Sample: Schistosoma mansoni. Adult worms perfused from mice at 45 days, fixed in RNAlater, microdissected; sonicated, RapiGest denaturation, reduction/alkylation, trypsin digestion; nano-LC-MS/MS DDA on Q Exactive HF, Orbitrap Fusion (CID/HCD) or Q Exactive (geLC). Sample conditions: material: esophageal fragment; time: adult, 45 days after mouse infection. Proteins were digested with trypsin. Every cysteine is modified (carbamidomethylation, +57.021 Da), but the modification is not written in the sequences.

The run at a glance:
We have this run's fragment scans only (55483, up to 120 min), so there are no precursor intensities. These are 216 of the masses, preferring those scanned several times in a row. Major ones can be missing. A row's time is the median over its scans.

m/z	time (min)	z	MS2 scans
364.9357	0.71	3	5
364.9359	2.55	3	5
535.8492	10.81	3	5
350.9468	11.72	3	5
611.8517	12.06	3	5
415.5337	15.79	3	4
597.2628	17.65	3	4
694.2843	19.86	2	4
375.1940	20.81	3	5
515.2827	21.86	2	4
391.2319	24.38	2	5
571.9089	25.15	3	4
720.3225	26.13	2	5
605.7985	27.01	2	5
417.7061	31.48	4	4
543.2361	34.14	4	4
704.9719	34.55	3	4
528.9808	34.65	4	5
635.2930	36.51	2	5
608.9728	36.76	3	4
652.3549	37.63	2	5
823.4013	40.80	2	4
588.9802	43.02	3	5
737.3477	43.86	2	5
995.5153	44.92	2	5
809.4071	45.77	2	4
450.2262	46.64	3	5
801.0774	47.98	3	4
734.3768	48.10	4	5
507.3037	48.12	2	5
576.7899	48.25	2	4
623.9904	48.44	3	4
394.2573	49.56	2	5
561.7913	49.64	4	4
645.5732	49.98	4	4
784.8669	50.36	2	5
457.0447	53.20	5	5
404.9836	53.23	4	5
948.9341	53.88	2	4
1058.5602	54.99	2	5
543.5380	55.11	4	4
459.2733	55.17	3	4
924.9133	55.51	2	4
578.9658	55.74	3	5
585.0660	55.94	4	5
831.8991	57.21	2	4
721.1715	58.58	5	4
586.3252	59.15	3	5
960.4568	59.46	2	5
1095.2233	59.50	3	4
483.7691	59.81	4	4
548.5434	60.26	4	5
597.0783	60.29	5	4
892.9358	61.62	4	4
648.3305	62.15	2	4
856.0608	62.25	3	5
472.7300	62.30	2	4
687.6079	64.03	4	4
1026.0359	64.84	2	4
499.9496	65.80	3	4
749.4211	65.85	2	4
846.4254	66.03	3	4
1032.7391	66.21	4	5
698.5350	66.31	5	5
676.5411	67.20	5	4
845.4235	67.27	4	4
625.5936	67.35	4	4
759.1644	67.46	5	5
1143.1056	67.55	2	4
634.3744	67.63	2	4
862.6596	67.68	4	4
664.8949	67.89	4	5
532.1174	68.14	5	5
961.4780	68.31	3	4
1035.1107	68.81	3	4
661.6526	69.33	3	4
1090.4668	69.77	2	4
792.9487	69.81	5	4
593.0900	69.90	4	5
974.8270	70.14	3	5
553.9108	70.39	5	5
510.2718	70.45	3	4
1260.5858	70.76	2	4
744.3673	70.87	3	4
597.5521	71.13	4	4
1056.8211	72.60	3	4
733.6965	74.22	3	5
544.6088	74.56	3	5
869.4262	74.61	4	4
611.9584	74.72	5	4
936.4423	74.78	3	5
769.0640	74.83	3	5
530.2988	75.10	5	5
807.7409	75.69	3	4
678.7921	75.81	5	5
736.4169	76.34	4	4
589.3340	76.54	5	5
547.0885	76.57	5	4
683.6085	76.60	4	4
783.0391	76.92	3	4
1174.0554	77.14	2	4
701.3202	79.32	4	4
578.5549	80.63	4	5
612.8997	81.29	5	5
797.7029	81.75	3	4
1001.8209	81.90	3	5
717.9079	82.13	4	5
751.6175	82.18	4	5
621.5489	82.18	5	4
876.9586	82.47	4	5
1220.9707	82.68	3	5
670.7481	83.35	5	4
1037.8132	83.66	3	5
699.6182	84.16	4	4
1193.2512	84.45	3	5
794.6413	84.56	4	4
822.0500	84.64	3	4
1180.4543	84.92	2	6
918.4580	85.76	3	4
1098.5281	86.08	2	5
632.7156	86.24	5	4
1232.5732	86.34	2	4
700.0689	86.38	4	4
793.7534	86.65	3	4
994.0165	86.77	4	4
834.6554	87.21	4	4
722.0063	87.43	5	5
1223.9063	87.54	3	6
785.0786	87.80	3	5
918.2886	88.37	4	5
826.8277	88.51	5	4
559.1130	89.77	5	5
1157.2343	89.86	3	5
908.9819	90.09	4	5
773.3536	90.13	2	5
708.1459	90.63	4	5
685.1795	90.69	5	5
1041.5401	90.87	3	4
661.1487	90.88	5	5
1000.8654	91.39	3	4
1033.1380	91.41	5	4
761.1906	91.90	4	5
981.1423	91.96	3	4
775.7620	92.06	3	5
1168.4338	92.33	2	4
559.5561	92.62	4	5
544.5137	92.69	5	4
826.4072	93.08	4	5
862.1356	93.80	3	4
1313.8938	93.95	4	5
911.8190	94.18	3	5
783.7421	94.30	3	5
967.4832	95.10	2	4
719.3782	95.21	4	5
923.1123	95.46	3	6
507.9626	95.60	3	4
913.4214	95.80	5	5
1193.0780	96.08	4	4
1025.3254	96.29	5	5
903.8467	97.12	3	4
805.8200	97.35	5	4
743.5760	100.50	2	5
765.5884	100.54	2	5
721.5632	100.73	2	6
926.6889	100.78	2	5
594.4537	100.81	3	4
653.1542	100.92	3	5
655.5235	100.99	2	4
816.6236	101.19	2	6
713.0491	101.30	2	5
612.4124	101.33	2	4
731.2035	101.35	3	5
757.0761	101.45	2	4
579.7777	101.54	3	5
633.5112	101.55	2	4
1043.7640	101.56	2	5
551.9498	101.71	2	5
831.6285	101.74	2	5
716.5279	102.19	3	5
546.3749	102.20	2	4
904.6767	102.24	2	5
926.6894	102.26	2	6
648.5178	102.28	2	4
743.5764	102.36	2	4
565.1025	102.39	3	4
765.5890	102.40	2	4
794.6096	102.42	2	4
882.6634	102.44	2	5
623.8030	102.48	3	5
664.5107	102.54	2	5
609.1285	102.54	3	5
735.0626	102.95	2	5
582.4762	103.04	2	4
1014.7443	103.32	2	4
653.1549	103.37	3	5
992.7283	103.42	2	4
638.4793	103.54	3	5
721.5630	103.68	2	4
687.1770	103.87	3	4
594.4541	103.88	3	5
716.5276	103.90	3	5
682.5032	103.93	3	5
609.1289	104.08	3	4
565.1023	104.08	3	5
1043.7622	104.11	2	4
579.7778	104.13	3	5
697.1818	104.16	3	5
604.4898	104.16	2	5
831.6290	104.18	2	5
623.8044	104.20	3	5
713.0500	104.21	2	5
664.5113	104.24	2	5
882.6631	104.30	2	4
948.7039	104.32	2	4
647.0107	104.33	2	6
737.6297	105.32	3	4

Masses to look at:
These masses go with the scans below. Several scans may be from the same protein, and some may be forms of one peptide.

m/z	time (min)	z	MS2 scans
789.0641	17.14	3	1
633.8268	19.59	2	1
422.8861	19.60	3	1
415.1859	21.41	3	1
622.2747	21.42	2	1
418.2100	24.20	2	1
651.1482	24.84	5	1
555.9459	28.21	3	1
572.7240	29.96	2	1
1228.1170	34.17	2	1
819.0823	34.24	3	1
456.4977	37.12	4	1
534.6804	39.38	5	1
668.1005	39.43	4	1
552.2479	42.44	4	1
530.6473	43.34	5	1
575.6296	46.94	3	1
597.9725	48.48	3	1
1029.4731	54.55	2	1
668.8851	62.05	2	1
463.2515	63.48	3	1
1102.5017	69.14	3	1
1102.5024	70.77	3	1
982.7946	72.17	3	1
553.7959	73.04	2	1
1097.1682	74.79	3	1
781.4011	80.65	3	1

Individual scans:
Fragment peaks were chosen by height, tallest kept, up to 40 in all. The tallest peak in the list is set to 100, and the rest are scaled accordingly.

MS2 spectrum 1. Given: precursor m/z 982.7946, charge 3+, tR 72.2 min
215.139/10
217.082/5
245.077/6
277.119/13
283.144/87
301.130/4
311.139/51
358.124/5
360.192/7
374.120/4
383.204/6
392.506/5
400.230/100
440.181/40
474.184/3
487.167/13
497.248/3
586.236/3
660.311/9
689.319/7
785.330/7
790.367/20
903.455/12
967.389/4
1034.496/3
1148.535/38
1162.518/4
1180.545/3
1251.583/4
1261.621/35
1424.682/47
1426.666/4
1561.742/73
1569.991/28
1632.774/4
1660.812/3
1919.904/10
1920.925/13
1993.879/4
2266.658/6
Fragment assignments:
* 400.230 = y3
* 689.319 = y6
* 790.367 = y7
* 903.455 = y8
* 1034.496 = y9
* 1148.535 = y10
* 1261.621 = y11
* 1424.682 = y12
* 1561.742 = y13
* 1660.812 = y14
* 1920.925 = y16
* 311.139 = b2
* 440.181 = b3
* 383.204 = y3-NH3
* 497.248 = y4-H2O
* 283.144 = a2
* 215.139 = internal IT
* 217.082 = internal TD
* 245.077 = internal DE
* 277.119 = internal FE
* 301.130 = internal HY
* 360.192 = internal PYV
* 474.184 = internal TDEQ
* 660.311 = internal PYVHY
Peptide candidates:
- YFEITDEQPYVHYINMLTSSDPQR [99%]

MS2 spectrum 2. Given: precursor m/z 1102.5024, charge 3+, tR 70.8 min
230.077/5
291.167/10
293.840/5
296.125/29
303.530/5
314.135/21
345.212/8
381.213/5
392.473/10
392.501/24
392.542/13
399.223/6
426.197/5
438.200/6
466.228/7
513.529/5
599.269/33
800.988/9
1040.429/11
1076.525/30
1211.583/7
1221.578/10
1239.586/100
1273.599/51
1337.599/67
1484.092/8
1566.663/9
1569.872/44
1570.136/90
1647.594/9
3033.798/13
Fragment assignments:
* 291.167 = y3
* 438.200 = y4
* 1040.429 = y9
* 1337.599 = y12
* 1076.525 = b9
* 1239.586 = b10
* 1273.599 = y12-CH4SO
* 1221.578 = b10-H2O
* 1211.583 = a10
* 296.125 = internal PDT-H2O
* 314.135 = internal PDT
* 399.223 = internal PSLT
* 599.269 = internal PDTIGD
Peptide candidates:
- KSELFQDDLYPDTIGDMPSLTADEWM[+15.9949]SGK [60%]

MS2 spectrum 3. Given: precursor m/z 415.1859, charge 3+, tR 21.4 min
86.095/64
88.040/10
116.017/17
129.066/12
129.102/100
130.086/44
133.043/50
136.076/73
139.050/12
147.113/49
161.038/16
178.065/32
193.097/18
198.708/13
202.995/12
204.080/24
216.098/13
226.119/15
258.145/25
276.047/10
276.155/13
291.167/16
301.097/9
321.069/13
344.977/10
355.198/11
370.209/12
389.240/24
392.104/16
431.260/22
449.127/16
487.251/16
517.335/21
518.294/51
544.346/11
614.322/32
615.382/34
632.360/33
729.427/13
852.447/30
Fragment assignments:
* 147.113 = y1
* 276.155 = y2
* 389.240 = y3
* 517.335 = y4
* 632.360 = y5
* 852.447 = y7
* 321.069 = b2
* 392.104 = b3
* 449.127 = b4
* 129.102 = y1-H2O
* 130.086 = y1-NH3
* 258.145 = y2-H2O
* 133.043 = a1
* 129.066 = internal AG
* 86.095 = imm L/I
* 88.040 = imm D
* 136.076 = imm Y
Peptide candidates:
- CCAGYDKIEK [99%]

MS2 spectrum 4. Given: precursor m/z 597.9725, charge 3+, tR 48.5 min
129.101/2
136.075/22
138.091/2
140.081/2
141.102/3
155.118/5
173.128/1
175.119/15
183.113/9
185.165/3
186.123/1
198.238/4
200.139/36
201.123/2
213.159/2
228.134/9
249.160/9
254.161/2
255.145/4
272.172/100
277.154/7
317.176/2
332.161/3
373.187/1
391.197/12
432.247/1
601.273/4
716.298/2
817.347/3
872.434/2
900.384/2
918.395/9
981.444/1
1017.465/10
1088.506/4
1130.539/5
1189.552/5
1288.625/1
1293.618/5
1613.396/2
Fragment assignments:
* 175.119 = y1
* 272.172 = y2
* 872.434 = y7
* 1088.506 = y9
* 1189.552 = y10
* 1288.625 = y11
* 228.134 = b2
* 391.197 = b3
* 254.161 = y2-H2O
* 255.145 = y2-NH3
* 373.187 = b3-H2O
* 200.139 = a2
* 173.128 = internal VT-CO
* 183.113 = internal VT-H2O
* 185.165 = internal LV-CO
* 201.123 = internal VT
* 213.159 = internal LV
* 249.160 = internal LY-CO
* 277.154 = internal LY
* 136.075 = imm Y
Peptide candidates:
- NLYLVTTDNGWKDPR [99%]

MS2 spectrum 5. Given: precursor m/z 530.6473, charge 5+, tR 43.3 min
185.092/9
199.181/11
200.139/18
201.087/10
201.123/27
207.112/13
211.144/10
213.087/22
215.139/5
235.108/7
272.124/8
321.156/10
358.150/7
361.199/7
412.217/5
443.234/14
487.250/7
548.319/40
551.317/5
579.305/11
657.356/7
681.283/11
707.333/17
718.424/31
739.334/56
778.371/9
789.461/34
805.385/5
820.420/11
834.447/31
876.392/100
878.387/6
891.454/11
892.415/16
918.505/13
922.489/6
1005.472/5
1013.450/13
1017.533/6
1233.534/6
Fragment assignments:
* 361.199 = y2
* 579.305 = y4
* 739.334 = y5
* 876.392 = y6
* 1013.450 = y7
* 1233.534 = y9
* 201.123 = b2
* 657.356 = b6
* 820.420 = b7
* 891.454 = b8
* 358.150 = internal GYH
Peptide candidates:
- ISDKVNYANPDQAGYHHCAFWR [90%]

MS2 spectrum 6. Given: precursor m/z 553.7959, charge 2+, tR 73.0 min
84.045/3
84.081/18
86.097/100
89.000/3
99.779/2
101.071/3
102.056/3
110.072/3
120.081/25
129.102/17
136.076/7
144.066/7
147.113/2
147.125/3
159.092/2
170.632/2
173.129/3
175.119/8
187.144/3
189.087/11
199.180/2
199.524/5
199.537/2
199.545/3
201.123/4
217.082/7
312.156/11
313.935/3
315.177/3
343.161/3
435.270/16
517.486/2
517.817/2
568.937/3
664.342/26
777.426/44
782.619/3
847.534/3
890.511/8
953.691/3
Fragment assignments:
* 175.119 = y1
* 435.270 = y3
* 664.342 = y5
* 777.426 = y6
* 890.511 = y7
* 217.082 = b2
* 312.156 = b3-H2O
* 189.087 = a2
* 343.161 = internal LND
* 86.097 = imm L/I
* 120.081 = imm F
Peptide candidates:
- DTILNDLFR [99%]

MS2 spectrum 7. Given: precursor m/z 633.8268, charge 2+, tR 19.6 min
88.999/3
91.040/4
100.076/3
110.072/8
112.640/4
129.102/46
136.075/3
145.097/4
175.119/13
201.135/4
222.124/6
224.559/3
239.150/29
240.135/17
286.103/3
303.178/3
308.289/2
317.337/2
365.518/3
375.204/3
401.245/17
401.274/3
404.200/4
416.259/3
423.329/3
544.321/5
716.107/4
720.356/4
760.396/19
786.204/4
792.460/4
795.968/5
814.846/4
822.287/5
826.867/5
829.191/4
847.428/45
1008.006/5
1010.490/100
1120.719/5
Fragment assignments:
* 175.119 = y1
* 303.178 = y2
* 416.259 = y3
* 544.321 = y4
* 760.396 = y6
* 847.428 = y7
* 1010.490 = y8
* 239.150 = b2-H2O
* 240.135 = b2-NH3
* 136.075 = imm Y
Peptide candidates:
- QKYSSEQLQR [99%]

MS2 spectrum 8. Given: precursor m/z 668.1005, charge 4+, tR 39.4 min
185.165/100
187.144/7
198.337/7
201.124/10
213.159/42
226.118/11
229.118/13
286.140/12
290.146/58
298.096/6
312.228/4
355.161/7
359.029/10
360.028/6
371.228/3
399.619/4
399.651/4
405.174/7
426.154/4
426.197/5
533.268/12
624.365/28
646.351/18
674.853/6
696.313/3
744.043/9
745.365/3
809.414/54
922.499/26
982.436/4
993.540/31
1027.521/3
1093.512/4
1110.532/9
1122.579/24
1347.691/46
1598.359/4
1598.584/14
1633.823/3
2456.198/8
Fragment assignments:
* 290.146 = y2
* 405.174 = y3
* 533.268 = y4
* 646.351 = y5
* 809.414 = y6
* 922.499 = y7
* 993.540 = y8
* 1122.579 = y9
* 1347.691 = y11
* 213.159 = b2
* 312.228 = b3
* 185.165 = a2
* 201.124 = internal VE-CO
* 226.118 = internal PQ
* 229.118 = internal VE
* 286.140 = internal VEG
* 298.096 = internal CH
* 355.161 = internal PQE
* 426.154 = internal CHQ
* 426.197 = internal PQEA
Peptide candidates:
- VIVEGICHQGTKPQEAIYIKDDR [99%]

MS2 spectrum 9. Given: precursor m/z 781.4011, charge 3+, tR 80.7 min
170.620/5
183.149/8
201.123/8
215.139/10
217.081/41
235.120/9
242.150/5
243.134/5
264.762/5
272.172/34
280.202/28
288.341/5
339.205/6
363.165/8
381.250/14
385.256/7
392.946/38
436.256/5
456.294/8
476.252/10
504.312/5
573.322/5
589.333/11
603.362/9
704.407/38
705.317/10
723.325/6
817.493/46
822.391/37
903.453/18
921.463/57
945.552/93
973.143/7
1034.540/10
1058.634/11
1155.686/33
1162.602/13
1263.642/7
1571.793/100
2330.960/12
Fragment assignments:
* 235.120 = b2
* 723.325 = b6
* 822.391 = b7
* 921.463 = b8
* 1034.540 = b9
* 1162.602 = b10
* 1263.642 = b11
* 217.081 = y2-H2O
* 705.317 = b6-H2O
* 903.453 = b8-H2O
Peptide candidates:
- HPNLCTVVLQTSETTVTLIES [90%]

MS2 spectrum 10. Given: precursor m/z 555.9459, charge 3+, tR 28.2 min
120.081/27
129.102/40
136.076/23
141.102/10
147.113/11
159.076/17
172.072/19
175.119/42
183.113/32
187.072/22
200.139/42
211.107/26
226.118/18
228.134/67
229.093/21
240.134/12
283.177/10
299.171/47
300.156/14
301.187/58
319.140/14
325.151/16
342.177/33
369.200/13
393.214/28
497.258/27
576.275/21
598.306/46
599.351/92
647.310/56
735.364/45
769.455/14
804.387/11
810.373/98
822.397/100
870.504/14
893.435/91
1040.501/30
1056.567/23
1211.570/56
Fragment assignments:
* 175.119 = y1
* 369.200 = y3
* 497.258 = y4
* 598.306 = y5
* 735.364 = y6
* 822.397 = y7
* 893.435 = y8
* 1040.501 = y9
* 1211.570 = y11
* 228.134 = b2
* 342.177 = b3
* 804.387 = y7-H2O
* 211.107 = b2-NH3
* 325.151 = b3-NH3
* 200.139 = a2
* 159.076 = internal AS
* 172.072 = internal GN
* 229.093 = internal NN
* 319.140 = internal GNF
* 120.081 = imm F
Peptide candidates:
- LNNIGNFASHTQGHR [99%]

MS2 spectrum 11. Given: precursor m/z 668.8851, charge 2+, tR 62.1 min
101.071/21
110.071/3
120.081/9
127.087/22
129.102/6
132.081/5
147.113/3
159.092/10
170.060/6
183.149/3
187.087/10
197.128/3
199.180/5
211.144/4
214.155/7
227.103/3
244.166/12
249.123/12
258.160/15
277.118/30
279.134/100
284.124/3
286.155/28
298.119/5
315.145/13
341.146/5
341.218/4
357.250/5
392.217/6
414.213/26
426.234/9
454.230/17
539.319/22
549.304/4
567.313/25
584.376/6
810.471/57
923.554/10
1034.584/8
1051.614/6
Fragment assignments:
* 147.113 = y1
* 244.166 = y2
* 357.250 = y3
* 584.376 = y6
* 810.471 = y8
* 923.554 = y9
* 1051.614 = y10
* 286.155 = b2
* 414.213 = b3
* 129.102 = y1-H2O
* 1034.584 = y10-NH3
* 258.160 = a2
* 284.124 = internal PEG
* 341.146 = internal PEGG
* 341.218 = internal GGLL
* 454.230 = internal PEGGL
* 567.313 = internal PEGGLL
* 101.071 = imm Q
* 159.092 = imm W
Peptide candidates:
- VWQIPEGGLLPK [99%]

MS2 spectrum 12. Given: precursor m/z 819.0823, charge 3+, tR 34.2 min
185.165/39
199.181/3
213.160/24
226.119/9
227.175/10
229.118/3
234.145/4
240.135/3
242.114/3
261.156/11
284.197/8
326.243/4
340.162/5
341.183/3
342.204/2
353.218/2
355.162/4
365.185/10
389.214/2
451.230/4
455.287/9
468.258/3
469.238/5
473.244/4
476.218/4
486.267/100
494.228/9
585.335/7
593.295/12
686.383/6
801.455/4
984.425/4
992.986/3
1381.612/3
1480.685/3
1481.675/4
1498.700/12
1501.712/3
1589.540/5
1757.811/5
Fragment assignments:
* 261.156 = y2
* 389.214 = y3
* 486.267 = y4
* 585.335 = y5
* 686.383 = y6
* 1501.712 = y13
* 213.160 = b2
* 284.197 = b3
* 468.258 = y4-H2O
* 469.238 = y4-NH3
* 353.218 = b4-H2O
* 185.165 = a2
* 226.119 = internal PQ
* 240.135 = internal PAA
* 340.162 = internal PQN
* 341.183 = internal TPAA
* 355.162 = internal PAAD
Peptide candidates:
- VIASTPAADKEEQDSNLTVPQNK [90%]

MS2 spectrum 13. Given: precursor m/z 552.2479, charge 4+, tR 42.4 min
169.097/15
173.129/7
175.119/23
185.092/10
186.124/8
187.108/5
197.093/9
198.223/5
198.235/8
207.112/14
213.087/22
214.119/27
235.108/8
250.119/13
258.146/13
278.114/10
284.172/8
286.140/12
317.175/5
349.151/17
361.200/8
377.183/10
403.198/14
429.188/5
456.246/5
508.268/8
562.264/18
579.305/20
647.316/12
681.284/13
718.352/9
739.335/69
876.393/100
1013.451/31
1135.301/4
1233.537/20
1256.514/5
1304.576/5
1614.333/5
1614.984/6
Relative to scan 5, the neutral mass is about 443.24 Da lighter. Shared peaks include scan 5's y2, y4, y5, y6, y7 and y9. Shifted by that mass: scan 5's b6 to 214.119 (b2 here), b7 to 377.183 (b3 here).
Fragment assignments:
* 175.119 = y1
* 361.200 = y2
* 508.268 = y3
* 579.305 = y4
* 739.335 = y5
* 876.393 = y6
* 1013.451 = y7
* 1233.537 = y9
* 1304.576 = y10
* 214.119 = b2
* 377.183 = b3
* 562.264 = b5
* 197.093 = b2-NH3
* 186.124 = a2
* 185.092 = internal PD-CO
* 207.112 = internal YA-CO
* 213.087 = internal PD
* 235.108 = internal YA
* 250.119 = internal NY-CO
* 278.114 = internal NY
* 349.151 = internal NYA
* 429.188 = internal AGYH
Peptide candidates:
- VNYANPDQAGYHHCAFWR [99%]

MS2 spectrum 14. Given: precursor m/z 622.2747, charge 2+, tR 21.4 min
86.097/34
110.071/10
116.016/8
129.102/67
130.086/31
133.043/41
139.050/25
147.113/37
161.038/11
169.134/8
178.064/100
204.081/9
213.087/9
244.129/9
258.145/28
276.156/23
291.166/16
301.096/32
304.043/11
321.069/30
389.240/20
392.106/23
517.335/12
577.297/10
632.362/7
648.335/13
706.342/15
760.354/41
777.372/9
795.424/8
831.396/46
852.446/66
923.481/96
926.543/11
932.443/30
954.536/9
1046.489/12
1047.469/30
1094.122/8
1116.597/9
Same neutral mass as scan 3, at another charge and at about the same time. Recurring here: scan 3's b2, b3, y1, y2, y3, y4, y5 and y7.
Fragment assignments:
* 147.113 = y1
* 276.156 = y2
* 389.240 = y3
* 517.335 = y4
* 632.362 = y5
* 795.424 = y6
* 852.446 = y7
* 923.481 = y8
* 321.069 = b2
* 392.106 = b3
* 129.102 = y1-H2O
* 130.086 = y1-NH3
* 258.145 = y2-H2O
* 133.043 = a1
* 244.129 = internal DK
* 86.097 = imm L/I
Peptide candidates:
- CCAGYDKIEK [99%]

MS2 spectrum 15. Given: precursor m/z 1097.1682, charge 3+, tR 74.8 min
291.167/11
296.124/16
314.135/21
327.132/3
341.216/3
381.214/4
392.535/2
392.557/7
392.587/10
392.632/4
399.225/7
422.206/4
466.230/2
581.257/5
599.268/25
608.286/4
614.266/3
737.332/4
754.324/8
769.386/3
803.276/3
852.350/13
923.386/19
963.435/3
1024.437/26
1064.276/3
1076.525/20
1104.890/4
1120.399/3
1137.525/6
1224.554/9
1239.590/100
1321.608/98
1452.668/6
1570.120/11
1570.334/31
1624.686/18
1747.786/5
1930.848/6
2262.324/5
Fragment assignments:
* 291.167 = y3
* 422.206 = y4
* 608.286 = y5
* 737.332 = y6
* 852.350 = y7
* 923.386 = y8
* 1024.437 = y9
* 1137.525 = y10
* 1224.554 = y11
* 1321.608 = y12
* 1452.668 = y13
* 1624.686 = y15
* 963.435 = b8
* 1076.525 = b9
* 1239.590 = b10
* 296.124 = internal PDT-H2O
* 314.135 = internal PDT
* 399.225 = internal PSLT
* 599.268 = internal PDTIGD
Peptide candidates:
- KSELFQDDLYPDTIGDMPSLTADEWMSGK [99%]

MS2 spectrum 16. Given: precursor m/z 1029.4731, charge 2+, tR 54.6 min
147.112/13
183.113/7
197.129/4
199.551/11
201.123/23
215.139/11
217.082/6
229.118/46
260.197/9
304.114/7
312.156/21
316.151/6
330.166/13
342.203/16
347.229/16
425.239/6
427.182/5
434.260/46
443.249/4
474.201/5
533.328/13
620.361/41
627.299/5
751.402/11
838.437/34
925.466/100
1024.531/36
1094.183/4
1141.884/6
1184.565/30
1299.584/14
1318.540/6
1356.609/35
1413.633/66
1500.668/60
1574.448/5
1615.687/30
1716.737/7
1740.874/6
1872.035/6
Fragment assignments:
* 147.112 = y1
* 260.197 = y2
* 347.229 = y3
* 434.260 = y4
* 533.328 = y5
* 620.361 = y6
* 751.402 = y7
* 838.437 = y8
* 925.466 = y9
* 1024.531 = y10
* 1184.565 = y11
* 1299.584 = y12
* 1356.609 = y13
* 1413.633 = y14
* 1500.668 = y15
* 1615.687 = y16
* 1716.737 = y17
* 229.118 = b2
* 342.203 = b3
* 443.249 = b4
* 425.239 = b4-H2O
* 627.299 = b6-H2O
* 201.123 = a2
* 197.129 = internal LT-H2O
* 215.139 = internal LT
* 217.082 = internal TD
* 304.114 = internal TDS
* 312.156 = internal DLT-H2O
* 330.166 = internal DLT
Peptide candidates:
- LDLTDSGGDCVSSMSVSSIK [99%]

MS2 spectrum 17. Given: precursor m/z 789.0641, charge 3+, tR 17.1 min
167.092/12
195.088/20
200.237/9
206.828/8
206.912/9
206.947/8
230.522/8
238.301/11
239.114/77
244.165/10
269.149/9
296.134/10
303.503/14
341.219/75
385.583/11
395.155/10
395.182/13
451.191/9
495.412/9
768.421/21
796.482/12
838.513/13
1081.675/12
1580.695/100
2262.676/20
Fragment assignments:
* 244.165 = y2
* 341.219 = y3
* 768.421 = y8
* 239.114 = b2
* 296.134 = b3
Peptide candidates:
- THGATSTSTHGATSTAKPAASTPPK [60%]

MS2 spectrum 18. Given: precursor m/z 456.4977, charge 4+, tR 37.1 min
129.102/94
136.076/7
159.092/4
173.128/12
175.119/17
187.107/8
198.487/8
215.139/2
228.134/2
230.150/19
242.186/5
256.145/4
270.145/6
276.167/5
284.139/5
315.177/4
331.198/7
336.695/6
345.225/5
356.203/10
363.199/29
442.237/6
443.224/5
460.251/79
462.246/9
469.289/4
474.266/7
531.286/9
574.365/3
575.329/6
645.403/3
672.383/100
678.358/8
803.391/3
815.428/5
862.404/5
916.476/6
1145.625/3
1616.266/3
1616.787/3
Fragment assignments:
* 175.119 = y1
* 276.167 = y2
* 363.199 = y3
* 460.251 = y4
* 531.286 = y5
* 678.358 = y6
* 230.150 = b2
* 331.198 = b3
* 1145.625 = b10
* 442.237 = y4-H2O
* 443.224 = y4-NH3
* 136.076 = imm Y
Peptide candidates:
- TKTPDKPYTIFAPSTR [99%]

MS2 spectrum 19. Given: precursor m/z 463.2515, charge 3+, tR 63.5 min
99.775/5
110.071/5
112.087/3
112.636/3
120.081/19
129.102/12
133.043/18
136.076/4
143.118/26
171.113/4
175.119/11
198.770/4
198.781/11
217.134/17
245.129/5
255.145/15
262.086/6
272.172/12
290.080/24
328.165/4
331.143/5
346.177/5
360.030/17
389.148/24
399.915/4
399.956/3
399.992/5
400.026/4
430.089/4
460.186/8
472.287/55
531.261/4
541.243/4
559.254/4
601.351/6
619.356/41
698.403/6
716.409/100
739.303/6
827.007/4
Fragment assignments:
* 175.119 = y1
* 272.172 = y2
* 472.287 = y4
* 619.356 = y5
* 716.409 = y6
* 171.113 = b2
* 331.143 = b3
* 460.186 = b4
* 559.254 = b5
* 255.145 = y2-NH3
* 601.351 = y5-H2O
* 698.403 = y6-H2O
* 541.243 = b5-H2O
* 143.118 = a2
* 531.261 = a5
* 217.134 = internal PF-CO
* 245.129 = internal PF
* 262.086 = internal CE-CO
* 290.080 = internal CE
* 328.165 = internal PFT-H2O
* 346.177 = internal PFT
* 389.148 = internal CEV
* 112.087 = imm R-NH3
* 120.081 = imm F
* 133.043 = imm C(cam)
Peptide candidates:
- GLCEVIPFTVPR [99%]

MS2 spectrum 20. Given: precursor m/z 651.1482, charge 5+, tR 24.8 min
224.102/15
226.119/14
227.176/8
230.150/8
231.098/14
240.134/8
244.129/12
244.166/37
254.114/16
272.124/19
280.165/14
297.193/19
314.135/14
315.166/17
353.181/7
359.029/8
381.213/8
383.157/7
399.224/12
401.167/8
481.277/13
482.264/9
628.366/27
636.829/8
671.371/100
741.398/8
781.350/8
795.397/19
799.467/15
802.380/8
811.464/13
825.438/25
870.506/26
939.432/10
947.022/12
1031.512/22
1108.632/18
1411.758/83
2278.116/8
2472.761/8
Fragment assignments:
* 244.166 = y2
* 671.371 = y7
* 799.467 = y8
* 870.506 = y9
* 1411.758 = y15
* 315.166 = b4
* 226.119 = internal AAT-H2O
* 230.150 = internal TK
* 231.098 = internal TE
* 240.134 = internal PAA
* 244.129 = internal AAT
* 297.193 = internal PAK
* 353.181 = internal PSPA
* 399.224 = internal PTVT
* 481.277 = internal PSPAK
* 628.366 = internal PTVTTK
Peptide candidates:
- AAATSTTEPTVTTKPSPAKPAASNTAKPAASTPK [60%]

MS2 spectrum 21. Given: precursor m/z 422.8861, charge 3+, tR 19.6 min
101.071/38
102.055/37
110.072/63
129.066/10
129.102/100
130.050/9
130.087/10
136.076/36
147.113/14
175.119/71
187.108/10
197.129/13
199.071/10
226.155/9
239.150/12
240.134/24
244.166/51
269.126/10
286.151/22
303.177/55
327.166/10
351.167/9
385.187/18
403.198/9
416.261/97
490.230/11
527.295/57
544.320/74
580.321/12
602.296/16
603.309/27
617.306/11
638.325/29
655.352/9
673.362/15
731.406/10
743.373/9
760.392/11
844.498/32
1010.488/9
Same neutral mass as scan 7, at another charge and at about the same time. Shared peaks include that scan's y1, y2, y3, y4, y6 and y8.
Fragment assignments:
* 175.119 = y1
* 303.177 = y2
* 416.261 = y3
* 544.320 = y4
* 673.362 = y5
* 760.392 = y6
* 1010.488 = y8
* 286.151 = y2-NH3
* 527.295 = y4-NH3
* 655.352 = y5-H2O
* 743.373 = y6-NH3
* 239.150 = b2-H2O
* 240.134 = b2-NH3
* 403.198 = b3-NH3
* 490.230 = b4-NH3
* 101.071 = a1
* 102.055 = imm E
* 136.076 = imm Y
Peptide candidates:
- QKYSSEQLQR [99%]

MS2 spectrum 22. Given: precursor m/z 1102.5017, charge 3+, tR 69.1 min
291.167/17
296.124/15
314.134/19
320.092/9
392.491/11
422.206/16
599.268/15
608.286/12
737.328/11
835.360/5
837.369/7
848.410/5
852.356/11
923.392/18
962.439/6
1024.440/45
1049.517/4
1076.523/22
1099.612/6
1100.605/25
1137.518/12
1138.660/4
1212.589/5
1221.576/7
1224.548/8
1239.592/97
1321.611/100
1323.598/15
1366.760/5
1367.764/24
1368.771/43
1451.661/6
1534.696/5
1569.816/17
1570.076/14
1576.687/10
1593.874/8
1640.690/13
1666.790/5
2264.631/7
Relative to scan 15, the neutral mass is about 16.00 Da heavier. Recurring here: that scan's y5, y6, y7, y8, y9, y10, y11 and y12. Shifted by that mass: scan 15's y15 to 1640.690.
Fragment assignments:
* 291.167 = y3
* 422.206 = y4
* 608.286 = y5
* 737.328 = y6
* 852.356 = y7
* 923.392 = y8
* 1024.440 = y9
* 1137.518 = y10
* 1224.548 = y11
* 1321.611 = y12
* 1640.690 = y15
* 848.410 = b7
* 1076.523 = b9
* 1239.592 = b10
* 1451.661 = b12
* 1576.687 = y15-CH4SO
* 1221.576 = b10-H2O
* 1534.696 = b13-H2O
* 296.124 = internal PDT-H2O
* 314.134 = internal PDT
* 320.092 = internal GDM[+15.9949]
* 599.268 = internal PDTIGD
Peptide candidates:
- KSELFQDDLYPDTIGDM[+15.9949]PSLTADEWMSGK [99%]

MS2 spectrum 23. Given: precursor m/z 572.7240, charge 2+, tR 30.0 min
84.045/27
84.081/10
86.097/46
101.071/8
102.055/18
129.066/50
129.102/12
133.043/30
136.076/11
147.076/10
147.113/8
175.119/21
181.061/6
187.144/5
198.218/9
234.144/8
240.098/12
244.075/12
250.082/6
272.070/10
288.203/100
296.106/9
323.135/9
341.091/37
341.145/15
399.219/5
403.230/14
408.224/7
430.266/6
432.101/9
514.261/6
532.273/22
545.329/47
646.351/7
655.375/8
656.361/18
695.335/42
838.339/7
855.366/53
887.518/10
Fragment assignments:
* 175.119 = y1
* 288.203 = y2
* 403.230 = y3
* 532.273 = y4
* 695.335 = y5
* 855.366 = y6
* 514.261 = y4-H2O
* 838.339 = y6-NH3
* 272.070 = b2-H2O
* 432.101 = b3-H2O
* 102.055 = a1
* 84.045 = imm E-H2O
* 86.097 = imm L/I
* 133.043 = imm C(cam)
* 136.076 = imm Y
Peptide candidates:
- ECCYEDIR [99%]

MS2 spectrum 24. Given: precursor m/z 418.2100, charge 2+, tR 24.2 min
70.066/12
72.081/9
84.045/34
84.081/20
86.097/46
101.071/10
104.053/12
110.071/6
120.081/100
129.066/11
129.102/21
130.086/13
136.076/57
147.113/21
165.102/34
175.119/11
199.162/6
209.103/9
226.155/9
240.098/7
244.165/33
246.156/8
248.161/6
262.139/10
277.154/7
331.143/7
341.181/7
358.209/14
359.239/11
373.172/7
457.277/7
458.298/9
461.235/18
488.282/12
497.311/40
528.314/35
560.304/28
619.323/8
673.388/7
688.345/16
Fragment assignments:
* 147.113 = y1
* 244.165 = y2
* 358.209 = y3
* 457.277 = y4
* 528.314 = y5
* 688.345 = y6
* 129.102 = y1-H2O
* 130.086 = y1-NH3
* 226.155 = y2-H2O
* 341.181 = y3-NH3
* 331.143 = internal CAV
* 70.066 = imm P
* 72.081 = imm V
* 84.081 = imm K-NH3
* 120.081 = imm F
Peptide candidates:
- FCAVNPK [99%]

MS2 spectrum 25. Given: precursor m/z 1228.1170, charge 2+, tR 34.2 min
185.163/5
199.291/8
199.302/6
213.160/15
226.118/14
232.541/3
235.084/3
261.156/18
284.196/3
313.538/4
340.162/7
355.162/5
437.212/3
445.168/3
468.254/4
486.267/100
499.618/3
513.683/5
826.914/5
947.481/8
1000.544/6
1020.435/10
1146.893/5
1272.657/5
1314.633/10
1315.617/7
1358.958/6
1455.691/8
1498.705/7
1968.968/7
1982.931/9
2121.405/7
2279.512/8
Same neutral mass as scan 12, in a different charge state and at about the same time. Recurring here: scan 12's b2, b3, y2 and y4.
Fragment assignments:
* 261.156 = y2
* 486.267 = y4
* 1000.544 = y9
* 213.160 = b2
* 284.196 = b3
* 1455.691 = b14
* 468.254 = y4-H2O
* 185.163 = a2
* 226.118 = internal PQ
* 340.162 = internal PQN
* 355.162 = internal PAAD
* 445.168 = internal QDSN
Peptide candidates:
- VIASTPAADKEEQDSNLTVPQNK [60%]

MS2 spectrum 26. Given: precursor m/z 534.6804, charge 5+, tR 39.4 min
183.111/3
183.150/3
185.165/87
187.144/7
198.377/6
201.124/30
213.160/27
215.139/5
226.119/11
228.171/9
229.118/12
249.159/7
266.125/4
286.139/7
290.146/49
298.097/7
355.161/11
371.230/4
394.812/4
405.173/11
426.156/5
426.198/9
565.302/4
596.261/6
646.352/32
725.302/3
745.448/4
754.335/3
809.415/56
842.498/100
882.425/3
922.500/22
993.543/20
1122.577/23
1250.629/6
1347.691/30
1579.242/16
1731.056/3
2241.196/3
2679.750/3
Same neutral mass as scan 8, at another charge and at about the same time. The peaks in common include scan 8's y2, y3, y5, y6, y7, y8, y9 and y11.
Fragment assignments:
* 290.146 = y2
* 405.173 = y3
* 646.352 = y5
* 809.415 = y6
* 922.500 = y7
* 993.543 = y8
* 1122.577 = y9
* 1250.629 = y10
* 1347.691 = y11
* 213.160 = b2
* 185.165 = a2
* 201.124 = internal VE-CO
* 226.119 = internal PQ
* 229.118 = internal VE
* 266.125 = internal HQ
* 286.139 = internal VEG
* 298.097 = internal CH
* 355.161 = internal PQE
* 426.156 = internal CHQ
* 426.198 = internal PQEA
Peptide candidates:
- VIVEGICHQGTKPQEAIYIKDDR [90%]

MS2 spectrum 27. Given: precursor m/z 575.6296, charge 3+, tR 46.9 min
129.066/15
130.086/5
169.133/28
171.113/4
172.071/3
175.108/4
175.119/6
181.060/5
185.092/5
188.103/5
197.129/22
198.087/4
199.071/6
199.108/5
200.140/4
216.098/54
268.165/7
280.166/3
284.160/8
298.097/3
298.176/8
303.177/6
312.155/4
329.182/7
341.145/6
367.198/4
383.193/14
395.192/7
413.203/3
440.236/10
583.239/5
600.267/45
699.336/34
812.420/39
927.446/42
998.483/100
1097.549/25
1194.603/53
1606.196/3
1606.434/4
Fragment assignments:
* 175.119 = y1
* 303.177 = y2
* 440.236 = y3
* 600.267 = y4
* 699.336 = y5
* 812.420 = y6
* 927.446 = y7
* 998.483 = y8
* 1097.549 = y9
* 1194.603 = y10
* 216.098 = b2
* 329.182 = b3
* 583.239 = y4-NH3
* 198.087 = b2-H2O
* 199.071 = b2-NH3
* 312.155 = b3-NH3
* 413.203 = b4-NH3
* 188.103 = a2
* 169.133 = internal PV-CO
* 171.113 = internal VA
* 197.129 = internal PV
* 199.108 = internal TP
* 268.165 = internal PVA
* 280.166 = internal TPV-H2O
* 298.097 = internal CH
* 298.176 = internal TPV
* 383.193 = internal PVAD
Peptide candidates:
- TNLTTPVADLVCHQR [99%]

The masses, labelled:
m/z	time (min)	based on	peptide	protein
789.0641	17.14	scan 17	THGATSTSTHGATSTAKPAASTPPK (uncertain)	MEG-14 (M1GUG5), if the peptide is right
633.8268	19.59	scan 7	QKYSSEQLQR	Gynecophoral canal protein (A0A3Q0KVH0)
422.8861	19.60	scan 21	QKYSSEQLQR	Gynecophoral canal protein (A0A3Q0KVH0)
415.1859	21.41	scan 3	CCAGYDKIEK	Gynecophoral canal protein (A0A3Q0KVH0)
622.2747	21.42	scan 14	CCAGYDKIEK	Gynecophoral canal protein (A0A3Q0KVH0)
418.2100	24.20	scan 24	FCAVNPK	Coronin (A0A3Q0KCF9)
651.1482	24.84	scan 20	AAATSTTEPTVTTKPSPAKPAASNTAKPAASTPK (uncertain)	MEG-14 (M1GUG5), if the peptide is right
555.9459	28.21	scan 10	LNNIGNFASHTQGHR	Gynecophoral canal protein (A0A3Q0KVH0)
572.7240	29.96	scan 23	ECCYEDIR	Coronin (A0A3Q0KCF9)
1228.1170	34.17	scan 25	VIASTPAADKEEQDSNLTVPQNK (uncertain)	Coronin (A0A3Q0KCF9), if the peptide is right
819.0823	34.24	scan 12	VIASTPAADKEEQDSNLTVPQNK	Coronin (A0A3Q0KCF9)
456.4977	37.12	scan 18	TKTPDKPYTIFAPSTR	Gynecophoral canal protein (A0A3Q0KVH0)
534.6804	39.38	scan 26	VIVEGICHQGTKPQEAIYIKDDR	Coronin (A0A3Q0KCF9)
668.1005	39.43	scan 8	VIVEGICHQGTKPQEAIYIKDDR	Coronin (A0A3Q0KCF9)
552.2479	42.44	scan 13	VNYANPDQAGYHHCAFWR	Gynecophoral canal protein (A0A3Q0KVH0)
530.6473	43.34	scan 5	ISDKVNYANPDQAGYHHCAFWR	Gynecophoral canal protein (A0A3Q0KVH0)
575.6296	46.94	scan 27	TNLTTPVADLVCHQR	Coronin (A0A3Q0KCF9)
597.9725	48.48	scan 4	NLYLVTTDNGWKDPR	Gynecophoral canal protein (A0A3Q0KVH0)
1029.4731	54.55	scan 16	LDLTDSGGDCVSSMSVSSIK	Coronin (A0A3Q0KCF9)
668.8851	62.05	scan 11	VWQIPEGGLLPK	Coronin (A0A3Q0KCF9)
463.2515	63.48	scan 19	GLCEVIPFTVPR	Coronin (A0A3Q0KCF9)
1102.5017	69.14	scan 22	KSELFQDDLYPDTIGDM[+15.9949]PSLTADEWMSGK	Coronin (A0A3Q0KCF9)
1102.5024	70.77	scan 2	KSELFQDDLYPDTIGDMPSLTADEWM[+15.9949]SGK (uncertain)	Coronin (A0A3Q0KCF9), if the peptide is right
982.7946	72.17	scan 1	YFEITDEQPYVHYINMLTSSDPQR	Coronin (A0A3Q0KCF9)
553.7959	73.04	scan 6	DTILNDLFR	Ran binding protein 9-related (A0A3Q0KRC5)
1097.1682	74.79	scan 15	KSELFQDDLYPDTIGDMPSLTADEWMSGK	Coronin (A0A3Q0KCF9)
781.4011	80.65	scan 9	HPNLCTVVLQTSETTVTLIES	Gynecophoral canal protein (A0A3Q0KVH0)

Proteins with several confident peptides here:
- Scans 1, 8, 11, 12, 15, 16, 19, 22, 23, 24, 26 and 27: 10 peptides of Coronin (A0A3Q0KCF9). These scans cover residues 17-24, 34-40, 103-129, 204-226, 287-310, 337-377, 403-425 and 515-534 of its 534 residues. Scans 2 and 25 may belong here too.
- Scans 3, 4, 5, 7, 9, 10, 13, 14, 18 and 21: 8 peptides of Gynecophoral canal protein (A0A3Q0KVH0). These scans cover residues 35-56, 85-94, 142-157, 293-302, 469-483, 574-588 and 740-760 of its 760 residues.